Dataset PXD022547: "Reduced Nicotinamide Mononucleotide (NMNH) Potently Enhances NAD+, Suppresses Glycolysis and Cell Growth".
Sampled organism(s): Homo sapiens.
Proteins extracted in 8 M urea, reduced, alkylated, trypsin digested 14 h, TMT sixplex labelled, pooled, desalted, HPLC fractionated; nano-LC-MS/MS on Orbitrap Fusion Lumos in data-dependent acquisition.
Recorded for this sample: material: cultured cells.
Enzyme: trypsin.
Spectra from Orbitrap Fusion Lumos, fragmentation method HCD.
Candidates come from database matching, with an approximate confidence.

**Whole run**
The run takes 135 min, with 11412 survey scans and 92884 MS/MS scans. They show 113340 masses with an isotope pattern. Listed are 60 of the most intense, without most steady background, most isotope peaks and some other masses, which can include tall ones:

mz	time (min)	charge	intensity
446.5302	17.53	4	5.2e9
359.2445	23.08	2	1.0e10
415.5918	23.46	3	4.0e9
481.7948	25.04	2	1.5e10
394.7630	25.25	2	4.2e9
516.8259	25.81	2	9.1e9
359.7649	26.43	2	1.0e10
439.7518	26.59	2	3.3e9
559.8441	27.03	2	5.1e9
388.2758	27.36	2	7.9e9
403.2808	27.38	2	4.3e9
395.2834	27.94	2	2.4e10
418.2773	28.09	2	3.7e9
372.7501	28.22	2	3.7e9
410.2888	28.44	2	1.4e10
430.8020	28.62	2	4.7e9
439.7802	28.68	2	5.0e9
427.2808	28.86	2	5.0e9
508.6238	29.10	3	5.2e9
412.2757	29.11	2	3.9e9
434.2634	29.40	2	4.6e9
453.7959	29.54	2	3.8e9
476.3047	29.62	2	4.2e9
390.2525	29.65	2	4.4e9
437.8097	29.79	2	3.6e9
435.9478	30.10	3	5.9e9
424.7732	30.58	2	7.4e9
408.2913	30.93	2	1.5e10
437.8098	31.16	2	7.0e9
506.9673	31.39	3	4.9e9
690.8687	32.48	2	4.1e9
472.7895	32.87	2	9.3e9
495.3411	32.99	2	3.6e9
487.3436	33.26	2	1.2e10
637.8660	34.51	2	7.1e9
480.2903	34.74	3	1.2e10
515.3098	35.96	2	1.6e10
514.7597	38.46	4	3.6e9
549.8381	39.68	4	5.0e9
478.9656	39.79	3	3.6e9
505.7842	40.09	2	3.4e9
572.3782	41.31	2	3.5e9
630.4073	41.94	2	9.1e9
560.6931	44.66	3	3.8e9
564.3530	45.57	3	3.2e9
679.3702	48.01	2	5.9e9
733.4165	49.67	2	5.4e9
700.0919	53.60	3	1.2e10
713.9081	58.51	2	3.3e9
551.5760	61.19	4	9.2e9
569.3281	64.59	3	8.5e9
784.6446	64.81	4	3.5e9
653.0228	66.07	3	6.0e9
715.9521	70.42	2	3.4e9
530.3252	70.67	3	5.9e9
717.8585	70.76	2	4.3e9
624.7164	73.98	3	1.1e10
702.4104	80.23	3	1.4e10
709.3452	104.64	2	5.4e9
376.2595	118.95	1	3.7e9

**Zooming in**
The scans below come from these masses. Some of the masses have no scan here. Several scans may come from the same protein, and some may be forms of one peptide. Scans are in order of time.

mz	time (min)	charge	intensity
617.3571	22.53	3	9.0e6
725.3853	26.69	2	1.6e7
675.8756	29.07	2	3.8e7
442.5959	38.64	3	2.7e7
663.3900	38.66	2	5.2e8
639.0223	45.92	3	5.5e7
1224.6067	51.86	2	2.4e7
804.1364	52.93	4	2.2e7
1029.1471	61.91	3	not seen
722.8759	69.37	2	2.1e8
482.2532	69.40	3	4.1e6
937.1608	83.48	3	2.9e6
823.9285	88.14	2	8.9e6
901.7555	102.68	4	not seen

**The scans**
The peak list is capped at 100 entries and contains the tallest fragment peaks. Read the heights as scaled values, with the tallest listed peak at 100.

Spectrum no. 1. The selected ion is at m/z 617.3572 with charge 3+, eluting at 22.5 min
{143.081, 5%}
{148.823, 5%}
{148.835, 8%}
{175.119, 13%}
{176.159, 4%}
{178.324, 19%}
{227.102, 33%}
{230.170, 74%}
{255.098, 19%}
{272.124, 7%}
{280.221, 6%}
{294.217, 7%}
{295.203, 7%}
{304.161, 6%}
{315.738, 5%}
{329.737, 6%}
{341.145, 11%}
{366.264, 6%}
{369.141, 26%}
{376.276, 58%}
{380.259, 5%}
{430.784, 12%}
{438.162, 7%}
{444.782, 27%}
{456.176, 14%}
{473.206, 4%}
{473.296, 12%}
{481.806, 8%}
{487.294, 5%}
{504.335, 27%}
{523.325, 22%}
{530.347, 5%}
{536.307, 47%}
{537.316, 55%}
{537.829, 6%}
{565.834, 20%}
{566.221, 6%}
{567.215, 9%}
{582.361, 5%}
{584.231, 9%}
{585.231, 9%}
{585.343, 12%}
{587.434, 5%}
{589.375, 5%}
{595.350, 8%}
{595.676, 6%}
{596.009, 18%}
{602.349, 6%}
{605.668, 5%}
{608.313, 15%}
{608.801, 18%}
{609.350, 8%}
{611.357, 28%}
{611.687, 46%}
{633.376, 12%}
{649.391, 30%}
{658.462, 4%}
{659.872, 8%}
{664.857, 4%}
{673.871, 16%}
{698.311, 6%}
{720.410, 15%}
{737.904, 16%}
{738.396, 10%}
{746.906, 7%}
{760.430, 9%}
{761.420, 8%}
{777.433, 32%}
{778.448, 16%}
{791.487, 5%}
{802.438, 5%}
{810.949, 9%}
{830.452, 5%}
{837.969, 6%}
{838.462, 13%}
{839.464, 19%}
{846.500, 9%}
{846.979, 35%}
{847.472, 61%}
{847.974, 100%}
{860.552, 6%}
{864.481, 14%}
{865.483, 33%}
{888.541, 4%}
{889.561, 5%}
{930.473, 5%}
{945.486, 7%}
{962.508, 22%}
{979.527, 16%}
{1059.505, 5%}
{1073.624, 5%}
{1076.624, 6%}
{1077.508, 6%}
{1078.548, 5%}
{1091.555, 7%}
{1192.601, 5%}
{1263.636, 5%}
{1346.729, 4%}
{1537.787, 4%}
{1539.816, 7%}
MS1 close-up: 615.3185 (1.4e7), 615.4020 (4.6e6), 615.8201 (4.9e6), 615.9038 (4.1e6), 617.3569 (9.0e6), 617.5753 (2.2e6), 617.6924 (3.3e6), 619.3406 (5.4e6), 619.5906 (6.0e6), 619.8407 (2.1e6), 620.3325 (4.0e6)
Interpreted peaks:
y1 +K[TMT6plex]: 376.276
y2 +Q: 504.335
y3 +E: 633.376
y4 +S: 720.410
y5 +G: 777.433
y7 +GQ: 962.508
y8 +E: 1091.555
y9 +T: 1192.601
y10 +A: 1263.636
b1 +[TMT6plex]-K[TMT6plex]: 587.434
b1++: 294.217
b2 +A: 658.462
b2++: 329.737
b3++ +T: 380.259
b4++ +E: 444.782
b5++ +G: 473.296
b6 +Q: 1073.624
b6++: 537.316
b7++ +G: 565.834
b8++ +S: 609.350
b9 +E: 1346.729
b9++: 673.871
b10++ +Q: 737.904
y7-NH3: 945.486
b9-H2O++: 664.857
precursor-H2O+++: 611.357
precursor-NH3+++: 611.687
tag ion: 230.170
Possible sequences:
1. [TMT6plex]-K[TMT6plex]ATEGQGSEQK[TMT6plex], probability 99%

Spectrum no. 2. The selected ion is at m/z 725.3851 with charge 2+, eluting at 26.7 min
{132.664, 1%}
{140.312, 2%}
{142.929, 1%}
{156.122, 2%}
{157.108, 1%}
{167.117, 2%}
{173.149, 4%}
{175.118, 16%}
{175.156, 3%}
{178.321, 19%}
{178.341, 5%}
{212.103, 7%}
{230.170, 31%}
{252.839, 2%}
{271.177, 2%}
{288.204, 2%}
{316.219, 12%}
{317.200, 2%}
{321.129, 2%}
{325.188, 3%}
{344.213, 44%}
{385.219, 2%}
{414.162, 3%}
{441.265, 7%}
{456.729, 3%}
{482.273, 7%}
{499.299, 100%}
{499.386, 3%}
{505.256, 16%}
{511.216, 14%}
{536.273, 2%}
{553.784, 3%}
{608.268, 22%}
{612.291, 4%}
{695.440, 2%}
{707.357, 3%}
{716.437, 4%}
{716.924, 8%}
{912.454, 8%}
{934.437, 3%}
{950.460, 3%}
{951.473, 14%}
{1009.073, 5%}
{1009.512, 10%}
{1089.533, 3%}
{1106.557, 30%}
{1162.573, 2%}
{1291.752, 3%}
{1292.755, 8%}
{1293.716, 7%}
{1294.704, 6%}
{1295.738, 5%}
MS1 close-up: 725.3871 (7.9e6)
Interpreted peaks:
y1 +R: 175.118
y2 +L: 288.204
y4 +PN: 499.299
y8: 912.454
y8++: 456.729
y9 +P: 1009.512
y9++: 505.256
y10 +P: 1106.557
y10++: 553.784
b1 +[TMT6plex]-N: 344.213
b2 +P: 441.265
b7: 951.473
b9 +PN: 1162.573
y1-H2O: 157.108
y2-NH3: 271.177
y3-NH3: 385.219
y4-NH3: 482.273
y10-NH3: 1089.533
b7-NH3: 934.437
a1: 316.219
internal PN: 212.103
internal PNL: 325.188
internal PNSD: 414.162
internal PPNSD: 511.216
internal PPPNSD: 608.268
tag ion: 230.170
Possible sequences:
1. [TMT6plex]-NPPPNSDPNLR, probability 99%

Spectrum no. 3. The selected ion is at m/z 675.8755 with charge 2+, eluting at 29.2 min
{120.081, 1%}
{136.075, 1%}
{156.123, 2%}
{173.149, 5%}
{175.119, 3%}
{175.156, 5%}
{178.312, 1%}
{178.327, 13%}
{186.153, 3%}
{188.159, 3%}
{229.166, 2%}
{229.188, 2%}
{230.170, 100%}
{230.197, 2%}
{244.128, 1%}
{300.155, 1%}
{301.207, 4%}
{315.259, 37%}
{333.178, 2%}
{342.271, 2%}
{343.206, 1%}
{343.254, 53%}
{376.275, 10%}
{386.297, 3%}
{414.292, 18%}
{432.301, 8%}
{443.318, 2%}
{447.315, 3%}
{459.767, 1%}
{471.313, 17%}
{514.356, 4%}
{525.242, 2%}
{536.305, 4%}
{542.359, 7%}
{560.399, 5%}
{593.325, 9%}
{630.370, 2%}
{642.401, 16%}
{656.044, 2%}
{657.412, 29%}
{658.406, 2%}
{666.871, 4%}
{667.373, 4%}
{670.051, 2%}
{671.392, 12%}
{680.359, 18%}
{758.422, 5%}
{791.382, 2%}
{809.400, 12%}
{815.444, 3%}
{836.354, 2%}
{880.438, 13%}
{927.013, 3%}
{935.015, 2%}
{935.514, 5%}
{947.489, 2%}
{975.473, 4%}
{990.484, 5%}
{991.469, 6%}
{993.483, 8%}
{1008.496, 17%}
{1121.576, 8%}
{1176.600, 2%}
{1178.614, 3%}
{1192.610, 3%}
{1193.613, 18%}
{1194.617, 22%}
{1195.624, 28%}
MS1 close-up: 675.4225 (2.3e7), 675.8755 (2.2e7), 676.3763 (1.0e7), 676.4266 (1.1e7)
Interpreted peaks:
y1 +K[TMT6plex]: 376.275
y2 +C[Carbamidomethyl]: 536.305
y3 +G: 593.325
y4 +S: 680.359
y5 +E: 809.400
y6 +A: 880.438
y7 +Q: 1008.496
b1 +[TMT6plex]-I: 343.254
b2 +Q: 471.313
b4 +AE: 671.392
b5 +S: 758.422
b6 +G: 815.444
b7 +C[Carbamidomethyl]: 975.473
y5-H2O: 791.382
y7-H2O: 990.484
y7-NH3: 991.469
a1: 315.259
a2: 443.318
a3: 514.356
precursor-H2O++: 666.871
tag ion: 230.170
precursor-H2O++ isotope: 667.373
Possible sequences:
1. [TMT6plex]-IQAESGC[Carbamidomethyl]K[TMT6plex], probability 99%

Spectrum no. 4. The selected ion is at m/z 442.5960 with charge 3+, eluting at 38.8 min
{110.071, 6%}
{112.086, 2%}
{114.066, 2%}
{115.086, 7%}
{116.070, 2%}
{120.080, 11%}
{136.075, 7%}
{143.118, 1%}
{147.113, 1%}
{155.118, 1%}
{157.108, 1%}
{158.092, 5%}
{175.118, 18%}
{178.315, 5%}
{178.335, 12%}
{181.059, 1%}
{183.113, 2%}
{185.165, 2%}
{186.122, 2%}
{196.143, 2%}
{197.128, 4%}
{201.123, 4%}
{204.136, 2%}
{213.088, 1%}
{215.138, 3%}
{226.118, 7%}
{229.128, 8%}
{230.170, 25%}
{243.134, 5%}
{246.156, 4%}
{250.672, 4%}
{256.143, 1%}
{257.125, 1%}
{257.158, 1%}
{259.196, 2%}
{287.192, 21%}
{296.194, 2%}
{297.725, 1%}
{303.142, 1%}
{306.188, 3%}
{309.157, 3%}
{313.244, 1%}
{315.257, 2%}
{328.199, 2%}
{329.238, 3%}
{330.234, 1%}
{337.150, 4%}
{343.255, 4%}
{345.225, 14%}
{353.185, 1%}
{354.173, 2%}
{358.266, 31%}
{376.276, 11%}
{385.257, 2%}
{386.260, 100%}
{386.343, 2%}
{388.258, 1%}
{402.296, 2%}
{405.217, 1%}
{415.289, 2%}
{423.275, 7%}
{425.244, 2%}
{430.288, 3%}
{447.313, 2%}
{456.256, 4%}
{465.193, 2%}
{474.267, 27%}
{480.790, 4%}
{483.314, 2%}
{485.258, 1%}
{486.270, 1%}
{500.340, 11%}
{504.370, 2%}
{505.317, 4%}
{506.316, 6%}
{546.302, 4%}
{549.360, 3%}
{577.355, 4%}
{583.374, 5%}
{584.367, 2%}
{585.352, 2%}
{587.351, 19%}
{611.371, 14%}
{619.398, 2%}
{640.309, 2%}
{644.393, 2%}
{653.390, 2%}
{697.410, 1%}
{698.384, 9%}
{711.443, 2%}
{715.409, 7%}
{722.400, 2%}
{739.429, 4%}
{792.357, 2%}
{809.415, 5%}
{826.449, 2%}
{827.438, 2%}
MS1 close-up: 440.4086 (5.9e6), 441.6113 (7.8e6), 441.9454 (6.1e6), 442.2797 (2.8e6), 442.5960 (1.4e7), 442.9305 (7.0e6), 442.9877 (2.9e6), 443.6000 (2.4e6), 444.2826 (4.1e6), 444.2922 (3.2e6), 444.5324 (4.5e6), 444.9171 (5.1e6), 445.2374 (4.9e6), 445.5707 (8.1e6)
Interpreted peaks:
y1 +R: 175.118
y2 +A: 246.156
y3 +V: 345.225
y4 +E: 474.267
y5 +I: 587.351
y6 +Q: 715.409
b1 +[TMT6plex]-G: 287.192
b2 +V: 386.260
b3 +P: 483.314
b4 +Q: 611.371
b5 +Q: 739.429
y1-H2O: 157.108
y1-NH3: 158.092
y2-NH3: 229.128
y3-NH3: 328.199
y4-H2O: 456.256
y6-NH3: 698.384
y7-NH3: 826.449
b5-NH3: 722.400
a1: 259.196
a2: 358.266
a4: 583.374
internal VP: 197.128
internal IE-CO: 215.138
internal PQ: 226.118
internal IE: 243.134
internal QQ: 257.125
R-NH3 immonium: 112.086
tag ion: 230.170
Possible sequences:
1. [TMT6plex]-GVPQQIEVAR, probability 99%

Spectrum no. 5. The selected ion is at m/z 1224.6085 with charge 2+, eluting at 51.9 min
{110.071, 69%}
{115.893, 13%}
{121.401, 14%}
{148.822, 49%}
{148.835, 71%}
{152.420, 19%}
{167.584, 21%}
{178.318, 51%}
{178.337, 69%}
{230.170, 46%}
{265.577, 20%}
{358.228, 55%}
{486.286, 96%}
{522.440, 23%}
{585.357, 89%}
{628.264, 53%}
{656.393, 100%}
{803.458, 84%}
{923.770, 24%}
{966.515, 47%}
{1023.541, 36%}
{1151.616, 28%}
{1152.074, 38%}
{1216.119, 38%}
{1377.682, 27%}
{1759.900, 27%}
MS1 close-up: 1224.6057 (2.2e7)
Interpreted peaks:
y5: 628.264
b1 +[TMT6plex]-Q: 358.228
b2 +Q: 486.286
b3 +V: 585.357
b4 +A: 656.393
b5 +F: 803.458
b6 +Y: 966.515
b7 +G: 1023.541
b8 +Q: 1151.616
H immonium: 110.071
tag ion: 230.170
Possible sequences:
1. [TMT6plex]-QQVAFYGQTLGQAQAHSQEQ, probability 90%

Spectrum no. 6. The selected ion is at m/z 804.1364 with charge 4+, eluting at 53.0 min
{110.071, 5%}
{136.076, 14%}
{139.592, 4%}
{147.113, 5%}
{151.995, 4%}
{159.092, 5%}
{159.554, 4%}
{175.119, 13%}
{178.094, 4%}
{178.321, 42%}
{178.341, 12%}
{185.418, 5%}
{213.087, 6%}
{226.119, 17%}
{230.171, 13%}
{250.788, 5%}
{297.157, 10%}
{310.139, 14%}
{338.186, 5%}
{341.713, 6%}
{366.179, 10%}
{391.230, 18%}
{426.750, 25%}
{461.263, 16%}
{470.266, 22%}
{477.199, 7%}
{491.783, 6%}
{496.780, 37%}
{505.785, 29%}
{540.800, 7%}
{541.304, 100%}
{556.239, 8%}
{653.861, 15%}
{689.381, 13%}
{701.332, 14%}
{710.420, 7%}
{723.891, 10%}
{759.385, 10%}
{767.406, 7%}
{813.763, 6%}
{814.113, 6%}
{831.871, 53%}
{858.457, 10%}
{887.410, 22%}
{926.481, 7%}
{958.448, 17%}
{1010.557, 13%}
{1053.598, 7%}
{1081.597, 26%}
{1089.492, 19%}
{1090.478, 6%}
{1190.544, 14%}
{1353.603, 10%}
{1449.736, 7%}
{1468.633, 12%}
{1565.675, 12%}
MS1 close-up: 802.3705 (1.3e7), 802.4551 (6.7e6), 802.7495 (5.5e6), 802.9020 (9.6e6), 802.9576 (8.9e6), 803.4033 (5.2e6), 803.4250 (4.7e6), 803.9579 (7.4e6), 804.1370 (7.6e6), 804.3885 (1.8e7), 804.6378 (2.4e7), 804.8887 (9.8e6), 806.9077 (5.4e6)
Interpreted peaks:
y1 +R: 175.119
y2 +Y: 338.186
y5 +AEY: 701.332
y6 +W: 887.410
y7 +A: 958.448
y8 +M: 1089.492
y9 +T: 1190.544
y10 +Y: 1353.603
y11 +D: 1468.633
y12 +P: 1565.675
y13++ +P: 831.871
b4: 710.420
b5++ +A: 391.230
b6++ +A: 426.750
b7++ +S: 470.266
b8 +A: 1010.557
b8++: 505.785
b9 +A: 1081.597
b9++: 541.304
b11++ +PQ: 653.861
b12++ +A: 689.381
b7-H2O++: 461.263
b8-H2O++: 496.780
b13-H2O++: 723.891
b14-H2O++: 767.406
internal PD: 213.087
internal PQ: 226.119
internal APQ: 297.157
internal PPD: 310.139
internal PDYT: 477.199
H immonium: 110.071
Y immonium: 136.076
W immonium: 159.092
tag ion: 230.171
Possible sequences:
1. K[TMT6plex]QSHAASAAPQASSPPDYTMAWAEYYR, probability 80%
2. [TMT6plex]-KQSHAASAAPQASSPPDYTMAWAEYYR, probability 20%
The doubt is over which residue is modified.

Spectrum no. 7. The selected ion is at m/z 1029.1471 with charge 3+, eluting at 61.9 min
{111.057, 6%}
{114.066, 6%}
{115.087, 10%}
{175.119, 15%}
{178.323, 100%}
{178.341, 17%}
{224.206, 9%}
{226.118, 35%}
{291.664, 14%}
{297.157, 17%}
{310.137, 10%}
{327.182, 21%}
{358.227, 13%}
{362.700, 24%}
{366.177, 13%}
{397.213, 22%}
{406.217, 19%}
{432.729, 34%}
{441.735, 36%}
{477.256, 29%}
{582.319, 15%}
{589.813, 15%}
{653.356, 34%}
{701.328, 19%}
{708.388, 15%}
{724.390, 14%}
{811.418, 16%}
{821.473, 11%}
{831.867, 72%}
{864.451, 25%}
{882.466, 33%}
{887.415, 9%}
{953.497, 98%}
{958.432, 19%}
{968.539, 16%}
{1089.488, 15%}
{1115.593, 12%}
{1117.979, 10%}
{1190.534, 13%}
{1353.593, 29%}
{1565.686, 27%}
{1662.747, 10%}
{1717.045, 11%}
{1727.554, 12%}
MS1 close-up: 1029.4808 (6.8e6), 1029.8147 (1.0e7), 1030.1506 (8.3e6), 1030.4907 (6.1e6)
Interpreted peaks:
y1 +R: 175.119
y5: 701.328
y6 +W: 887.415
y7 +A: 958.432
y8 +M: 1089.488
y9 +T: 1190.534
y10 +Y: 1353.593
y12 +PD: 1565.686
y13 +P: 1662.747
y13++: 831.867
b1 +[TMT6plex]-Q: 358.227
b3 +SH: 582.319
b3++: 291.664
b4 +A: 653.356
b4++: 327.182
b5 +A: 724.390
b5++: 362.700
b6 +S: 811.418
b6++: 406.217
b7 +A: 882.466
b7++: 441.735
b8 +A: 953.497
b8++: 477.256
b10++ +PQ: 589.813
b6-H2O++: 397.213
b7-H2O: 864.451
b7-H2O++: 432.729
internal PQ: 226.118
internal APQ: 297.157
Possible sequences:
1. [TMT6plex]-QSHAASAAPQASSPPDYTMAWAEYYR, probability 99%

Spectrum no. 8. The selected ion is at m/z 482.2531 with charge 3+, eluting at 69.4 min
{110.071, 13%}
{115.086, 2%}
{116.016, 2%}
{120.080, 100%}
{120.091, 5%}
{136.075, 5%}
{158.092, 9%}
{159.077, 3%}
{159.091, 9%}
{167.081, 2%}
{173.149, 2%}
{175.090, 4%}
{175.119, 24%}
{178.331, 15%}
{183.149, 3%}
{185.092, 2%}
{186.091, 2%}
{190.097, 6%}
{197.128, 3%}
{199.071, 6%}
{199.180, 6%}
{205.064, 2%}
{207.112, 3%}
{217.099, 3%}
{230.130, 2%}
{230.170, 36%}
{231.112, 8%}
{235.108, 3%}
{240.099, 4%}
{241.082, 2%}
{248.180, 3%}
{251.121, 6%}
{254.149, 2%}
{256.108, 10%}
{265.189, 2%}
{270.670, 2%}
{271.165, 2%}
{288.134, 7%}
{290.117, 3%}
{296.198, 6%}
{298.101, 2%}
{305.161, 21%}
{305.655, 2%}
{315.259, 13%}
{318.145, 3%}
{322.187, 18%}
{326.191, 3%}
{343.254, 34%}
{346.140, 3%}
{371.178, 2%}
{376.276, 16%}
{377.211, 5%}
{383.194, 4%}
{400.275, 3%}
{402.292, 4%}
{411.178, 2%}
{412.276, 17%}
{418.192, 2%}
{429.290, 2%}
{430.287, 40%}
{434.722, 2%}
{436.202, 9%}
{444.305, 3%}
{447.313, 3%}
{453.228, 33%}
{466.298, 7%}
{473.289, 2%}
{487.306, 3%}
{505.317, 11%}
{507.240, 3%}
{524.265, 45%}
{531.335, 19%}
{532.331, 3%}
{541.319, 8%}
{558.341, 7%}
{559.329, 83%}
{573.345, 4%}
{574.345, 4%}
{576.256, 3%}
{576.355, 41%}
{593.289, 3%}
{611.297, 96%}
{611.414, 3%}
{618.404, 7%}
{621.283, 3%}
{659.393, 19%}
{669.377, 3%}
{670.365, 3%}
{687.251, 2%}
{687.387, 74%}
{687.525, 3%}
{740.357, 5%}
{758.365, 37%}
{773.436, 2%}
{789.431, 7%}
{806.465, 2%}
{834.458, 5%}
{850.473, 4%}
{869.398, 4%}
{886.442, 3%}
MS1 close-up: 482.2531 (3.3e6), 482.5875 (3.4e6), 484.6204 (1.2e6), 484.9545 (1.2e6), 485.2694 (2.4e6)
Interpreted peaks:
y1 +R: 175.119
y2 +F: 322.187
y3 +M: 453.228
y4 +A: 524.265
y5 +S: 611.297
y6 +F: 758.365
b1 +[TMT6plex]-I: 343.254
b2 +S: 430.287
b3 +E: 559.329
b4 +Q: 687.387
b5 +F: 834.458
y1-NH3: 158.092
y2-NH3: 305.161
y3-NH3: 436.202
y4-NH3: 507.240
y5-H2O: 593.289
y6-H2O: 740.357
y7-NH3: 869.398
b2-H2O: 412.276
b3-H2O: 541.319
b4-H2O: 669.377
b4-NH3: 670.365
a1: 315.259
a2: 402.292
a3: 531.335
a4: 659.393
a5: 806.465
internal SA: 159.077
internal FS-CO: 207.112
internal FS-H2O: 217.099
internal FS: 235.108
internal SAM: 290.117
F immonium: 120.080
tag ion: 230.170
Possible sequences:
1. [TMT6plex]-ISEQFSAMFR, probability 99%

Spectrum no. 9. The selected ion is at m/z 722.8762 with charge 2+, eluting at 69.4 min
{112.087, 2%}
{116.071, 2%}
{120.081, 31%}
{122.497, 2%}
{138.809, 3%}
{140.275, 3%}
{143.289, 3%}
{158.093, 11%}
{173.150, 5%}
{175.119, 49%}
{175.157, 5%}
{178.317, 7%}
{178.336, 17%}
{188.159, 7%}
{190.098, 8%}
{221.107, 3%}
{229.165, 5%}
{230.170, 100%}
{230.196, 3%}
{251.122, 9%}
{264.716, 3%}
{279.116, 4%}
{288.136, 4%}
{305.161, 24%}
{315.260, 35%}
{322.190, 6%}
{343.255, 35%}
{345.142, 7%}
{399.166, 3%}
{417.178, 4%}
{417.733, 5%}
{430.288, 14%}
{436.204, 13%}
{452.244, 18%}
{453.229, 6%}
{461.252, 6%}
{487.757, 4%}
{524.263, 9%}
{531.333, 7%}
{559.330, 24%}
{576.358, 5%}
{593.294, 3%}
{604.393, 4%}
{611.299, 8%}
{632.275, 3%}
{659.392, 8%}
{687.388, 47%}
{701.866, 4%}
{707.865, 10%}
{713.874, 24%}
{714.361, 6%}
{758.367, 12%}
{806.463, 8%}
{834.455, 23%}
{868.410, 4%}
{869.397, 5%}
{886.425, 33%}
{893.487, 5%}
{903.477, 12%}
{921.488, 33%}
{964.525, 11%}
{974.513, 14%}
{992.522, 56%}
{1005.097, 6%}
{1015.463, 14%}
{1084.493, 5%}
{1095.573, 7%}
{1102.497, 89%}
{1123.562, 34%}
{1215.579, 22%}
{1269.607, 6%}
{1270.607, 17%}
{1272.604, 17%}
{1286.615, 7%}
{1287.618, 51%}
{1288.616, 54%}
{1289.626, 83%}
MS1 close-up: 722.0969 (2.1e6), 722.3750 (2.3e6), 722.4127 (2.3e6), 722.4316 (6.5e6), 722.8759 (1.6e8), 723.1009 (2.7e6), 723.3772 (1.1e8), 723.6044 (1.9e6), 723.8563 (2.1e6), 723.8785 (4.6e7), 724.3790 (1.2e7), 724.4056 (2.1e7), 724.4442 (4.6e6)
The same neutral mass as scan 8, in a different charge state and at about the same time. Shared peaks include that scan's b4, b5, y1, y2, y3, y4, y5 and y6.
Interpreted peaks:
y1 +R: 175.119
y2 +F: 322.190
y3 +M: 453.229
y4 +A: 524.263
y5 +S: 611.299
y6 +F: 758.367
y7 +Q: 886.425
y8 +E: 1015.463
y9 +S: 1102.497
b1 +[TMT6plex]-I: 343.255
b2 +S: 430.288
b3 +E: 559.330
b4 +Q: 687.388
b5 +F: 834.455
b6 +S: 921.488
b7 +A: 992.522
b8 +M: 1123.562
y1-NH3: 158.093
y2-NH3: 305.161
y3-NH3: 436.204
y5-H2O: 593.294
y7-H2O: 868.410
y7-NH3: 869.397
y9-H2O: 1084.493
b6-H2O: 903.477
b7-H2O: 974.513
a1: 315.260
a3: 531.333
a4: 659.392
a5: 806.463
a7: 964.525
a8: 1095.573
precursor-H2O++: 713.874
precursor-NH3++: 714.361
internal MF-CO: 251.122
internal MF: 279.116
internal SEQ: 345.142
R-NH3 immonium: 112.087
F immonium: 120.081
tag ion: 230.170
Possible sequences:
1. [TMT6plex]-ISEQFSAMFR, probability 99%

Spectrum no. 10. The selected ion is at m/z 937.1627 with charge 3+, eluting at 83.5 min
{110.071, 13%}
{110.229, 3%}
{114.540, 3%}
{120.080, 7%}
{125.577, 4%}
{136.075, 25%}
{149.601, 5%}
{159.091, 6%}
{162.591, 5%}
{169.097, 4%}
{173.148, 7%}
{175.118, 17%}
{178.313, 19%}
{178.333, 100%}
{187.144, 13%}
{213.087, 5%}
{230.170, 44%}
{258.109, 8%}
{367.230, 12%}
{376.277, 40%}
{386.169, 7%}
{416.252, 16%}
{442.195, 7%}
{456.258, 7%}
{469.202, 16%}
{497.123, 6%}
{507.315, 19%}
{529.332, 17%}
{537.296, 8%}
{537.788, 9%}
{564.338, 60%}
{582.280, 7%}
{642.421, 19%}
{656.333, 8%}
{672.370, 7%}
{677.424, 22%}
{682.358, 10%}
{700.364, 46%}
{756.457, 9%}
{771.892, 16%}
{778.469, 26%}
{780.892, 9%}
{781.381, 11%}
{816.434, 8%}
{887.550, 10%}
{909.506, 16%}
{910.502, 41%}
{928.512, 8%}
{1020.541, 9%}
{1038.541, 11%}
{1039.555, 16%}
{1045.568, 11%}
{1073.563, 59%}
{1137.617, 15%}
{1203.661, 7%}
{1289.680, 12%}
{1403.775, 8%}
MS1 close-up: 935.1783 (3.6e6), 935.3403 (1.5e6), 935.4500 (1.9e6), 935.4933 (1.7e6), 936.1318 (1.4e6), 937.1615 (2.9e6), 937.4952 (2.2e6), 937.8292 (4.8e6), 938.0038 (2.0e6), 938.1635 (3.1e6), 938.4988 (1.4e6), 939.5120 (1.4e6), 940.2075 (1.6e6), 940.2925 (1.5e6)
Interpreted peaks:
y1 +K[TMT6plex]: 376.277
y2 +M: 507.315
y3 +G: 564.338
y4 +L: 677.424
y5 +T: 778.469
y6 +M: 909.506
y7 +E: 1038.541
y8 +V: 1137.617
b1 +[TMT6plex]-H: 367.230
b4 +TMT: 700.364
b6 +PI: 910.502
b7 +Y: 1073.563
y7-H2O: 1020.541
b4-H2O: 682.358
a4: 672.370
a7: 1045.568
internal PSSN: 386.169
H immonium: 110.071
Y immonium: 136.075
tag ion: 230.170
Possible sequences:
1. [TMT6plex]-HTMTPIYPSSNTLVEMTLGMK[TMT6plex], probability 99%

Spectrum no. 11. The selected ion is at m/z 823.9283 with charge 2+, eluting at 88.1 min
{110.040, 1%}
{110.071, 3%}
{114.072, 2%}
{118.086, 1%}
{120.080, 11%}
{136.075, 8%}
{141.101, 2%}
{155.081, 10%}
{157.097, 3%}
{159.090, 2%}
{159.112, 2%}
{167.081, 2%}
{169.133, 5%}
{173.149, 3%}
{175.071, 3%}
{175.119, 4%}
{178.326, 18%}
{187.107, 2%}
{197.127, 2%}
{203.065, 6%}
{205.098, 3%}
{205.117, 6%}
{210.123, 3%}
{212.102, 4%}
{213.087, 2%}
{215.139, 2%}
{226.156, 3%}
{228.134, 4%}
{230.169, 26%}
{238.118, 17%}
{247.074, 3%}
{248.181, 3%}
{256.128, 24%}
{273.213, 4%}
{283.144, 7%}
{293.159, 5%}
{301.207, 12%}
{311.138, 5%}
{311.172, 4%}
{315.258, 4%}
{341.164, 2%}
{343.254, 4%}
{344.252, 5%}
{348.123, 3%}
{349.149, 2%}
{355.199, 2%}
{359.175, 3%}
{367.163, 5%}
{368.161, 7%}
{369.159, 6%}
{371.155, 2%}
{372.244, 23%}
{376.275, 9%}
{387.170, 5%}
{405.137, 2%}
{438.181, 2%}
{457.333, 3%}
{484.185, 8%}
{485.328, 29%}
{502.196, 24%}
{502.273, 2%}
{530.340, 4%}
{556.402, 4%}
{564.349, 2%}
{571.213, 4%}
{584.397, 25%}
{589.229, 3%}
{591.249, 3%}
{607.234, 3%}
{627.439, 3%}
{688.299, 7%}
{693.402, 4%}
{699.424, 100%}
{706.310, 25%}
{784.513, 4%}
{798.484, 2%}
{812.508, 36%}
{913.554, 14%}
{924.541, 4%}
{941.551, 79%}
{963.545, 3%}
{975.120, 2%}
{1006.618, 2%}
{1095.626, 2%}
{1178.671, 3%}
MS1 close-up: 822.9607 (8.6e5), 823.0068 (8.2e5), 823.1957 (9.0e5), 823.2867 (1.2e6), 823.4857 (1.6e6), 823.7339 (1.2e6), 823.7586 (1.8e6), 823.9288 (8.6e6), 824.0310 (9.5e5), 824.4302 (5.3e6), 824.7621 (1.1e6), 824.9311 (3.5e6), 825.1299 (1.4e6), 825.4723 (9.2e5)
Interpreted peaks:
y1 +V: 118.086
y2 +S: 205.117
y7: 706.310
b1 +[TMT6plex]-A: 301.207
b2 +A: 372.244
b3 +L: 485.328
b4 +V: 584.397
b5 +D: 699.424
b6 +L: 812.508
b7 +E: 941.551
b9 +PG: 1095.626
y2-H2O: 187.107
y6-H2O: 591.249
y7-H2O: 688.299
b10-H2O: 1178.671
a1: 273.213
a2: 344.252
a3: 457.333
a4: 556.402
a6: 784.513
a7: 913.554
internal PG: 155.081
internal DS-CO: 175.071
internal DS: 203.065
internal PGT-H2O: 238.118
internal MD: 247.074
internal PGT: 256.128
internal TMD: 348.123
internal PGTM: 387.170
internal PGTMD: 502.196
internal PGTMDS: 589.229
tag ion: 230.169
Possible sequences:
1. [TMT6plex]-AALVDLEPGTMDSV, probability 99%

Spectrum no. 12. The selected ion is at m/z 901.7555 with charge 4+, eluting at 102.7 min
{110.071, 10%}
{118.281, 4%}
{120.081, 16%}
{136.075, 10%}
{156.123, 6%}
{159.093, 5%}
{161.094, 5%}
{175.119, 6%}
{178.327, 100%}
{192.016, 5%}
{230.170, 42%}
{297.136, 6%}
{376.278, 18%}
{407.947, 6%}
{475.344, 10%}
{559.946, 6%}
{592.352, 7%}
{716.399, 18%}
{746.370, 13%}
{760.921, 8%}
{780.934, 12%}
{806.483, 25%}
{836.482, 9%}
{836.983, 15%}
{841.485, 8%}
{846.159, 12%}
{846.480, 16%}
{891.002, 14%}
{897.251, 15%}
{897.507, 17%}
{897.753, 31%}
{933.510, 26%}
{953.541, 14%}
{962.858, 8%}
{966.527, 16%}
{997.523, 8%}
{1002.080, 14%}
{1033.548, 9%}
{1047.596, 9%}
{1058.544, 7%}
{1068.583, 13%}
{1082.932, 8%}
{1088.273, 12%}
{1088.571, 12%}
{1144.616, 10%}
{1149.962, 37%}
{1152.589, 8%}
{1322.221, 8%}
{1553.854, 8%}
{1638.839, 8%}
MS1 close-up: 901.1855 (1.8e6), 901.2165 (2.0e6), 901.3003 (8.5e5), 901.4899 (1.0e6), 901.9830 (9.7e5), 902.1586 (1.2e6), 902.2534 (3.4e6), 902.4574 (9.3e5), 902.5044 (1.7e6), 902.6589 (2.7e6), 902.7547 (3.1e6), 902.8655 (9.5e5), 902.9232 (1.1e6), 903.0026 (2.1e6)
Interpreted peaks:
y1 +K[TMT6plex]: 376.278
y3 +SE: 592.352
y5 +TI: 806.483
y7 +FD: 1068.583
y10++ +VFK[TMT6plex]: 836.482
y12++ +ME: 966.527
y18+++: 953.541
b5: 746.370
b9++: 716.399
b11++ +QL: 836.983
b16+++: 846.159
b18+++ +FD: 933.510
precursor-H2O++++: 897.251
precursor-NH3++++: 897.507
F immonium: 120.081
tag ion: 230.170
precursor-NH3++++ isotope: 897.753
Possible sequences:
1. [TMT6plex]-LGAC[Carbamidomethyl]N[Deamidated]NTLK[TMT6plex]QLMEVFK[TMT6plex]FDTISEK[TMT6plex], probability 70%
2. other, probability 30%

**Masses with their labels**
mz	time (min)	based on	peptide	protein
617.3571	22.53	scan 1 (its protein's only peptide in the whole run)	[TMT6plex]-K[TMT6plex]ATEGQGSEQK[TMT6plex]	SERPINC1 of Bos taurus, a contaminant (rests on one peptide)
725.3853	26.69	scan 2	[TMT6plex]-NPPPNSDPNLR	FUBP3
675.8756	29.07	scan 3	[TMT6plex]-IQAESGC[Carbamidomethyl]K[TMT6plex]	FUBP3
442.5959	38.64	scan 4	[TMT6plex]-GVPQQIEVAR	FUBP3
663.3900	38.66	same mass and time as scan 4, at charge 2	[TMT6plex]-GVPQQIEVAR	FUBP3
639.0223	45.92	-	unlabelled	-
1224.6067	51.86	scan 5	[TMT6plex]-QQVAFYGQTLGQAQAHSQEQ	FUBP3
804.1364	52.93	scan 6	K[TMT6plex]QSHAASAAPQASSPPDYTMAWAEYYR (site uncertain)	FUBP3
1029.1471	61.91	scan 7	[TMT6plex]-QSHAASAAPQASSPPDYTMAWAEYYR	FUBP3
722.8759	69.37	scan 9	[TMT6plex]-ISEQFSAMFR	TUBB6
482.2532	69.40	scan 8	[TMT6plex]-ISEQFSAMFR	TUBB6
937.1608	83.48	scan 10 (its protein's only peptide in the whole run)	[TMT6plex]-HTMTPIYPSSNTLVEMTLGMK[TMT6plex]	TBK1 (rests on one peptide)
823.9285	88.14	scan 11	[TMT6plex]-AALVDLEPGTMDSV	TUBB6
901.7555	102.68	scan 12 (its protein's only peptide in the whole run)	[TMT6plex]-LGAC[Carbamidomethyl]N[Deamidated]NTLK[TMT6plex]QLMEVFK[TMT6plex]FDTISEK[TMT6plex] (uncertain)	SERPINC1 of Bos taurus, a contaminant, if the peptide is right (rests on one peptide)

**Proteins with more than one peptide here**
- Scans 2, 3, 4, 5, 6 and 7: 6 peptides of Far upstream element-binding protein 3 (FUBP3, Q96I24). These scans cover residues 103-110, 393-403, 409-418 and 526-572 of its 572 residues.
- Scans 8, 9 and 11: 2 peptides of Tubulin beta-6 chain (TUBB6, Q9BUF5). These scans cover residues 63-76 and 381-390 of its 446 residues.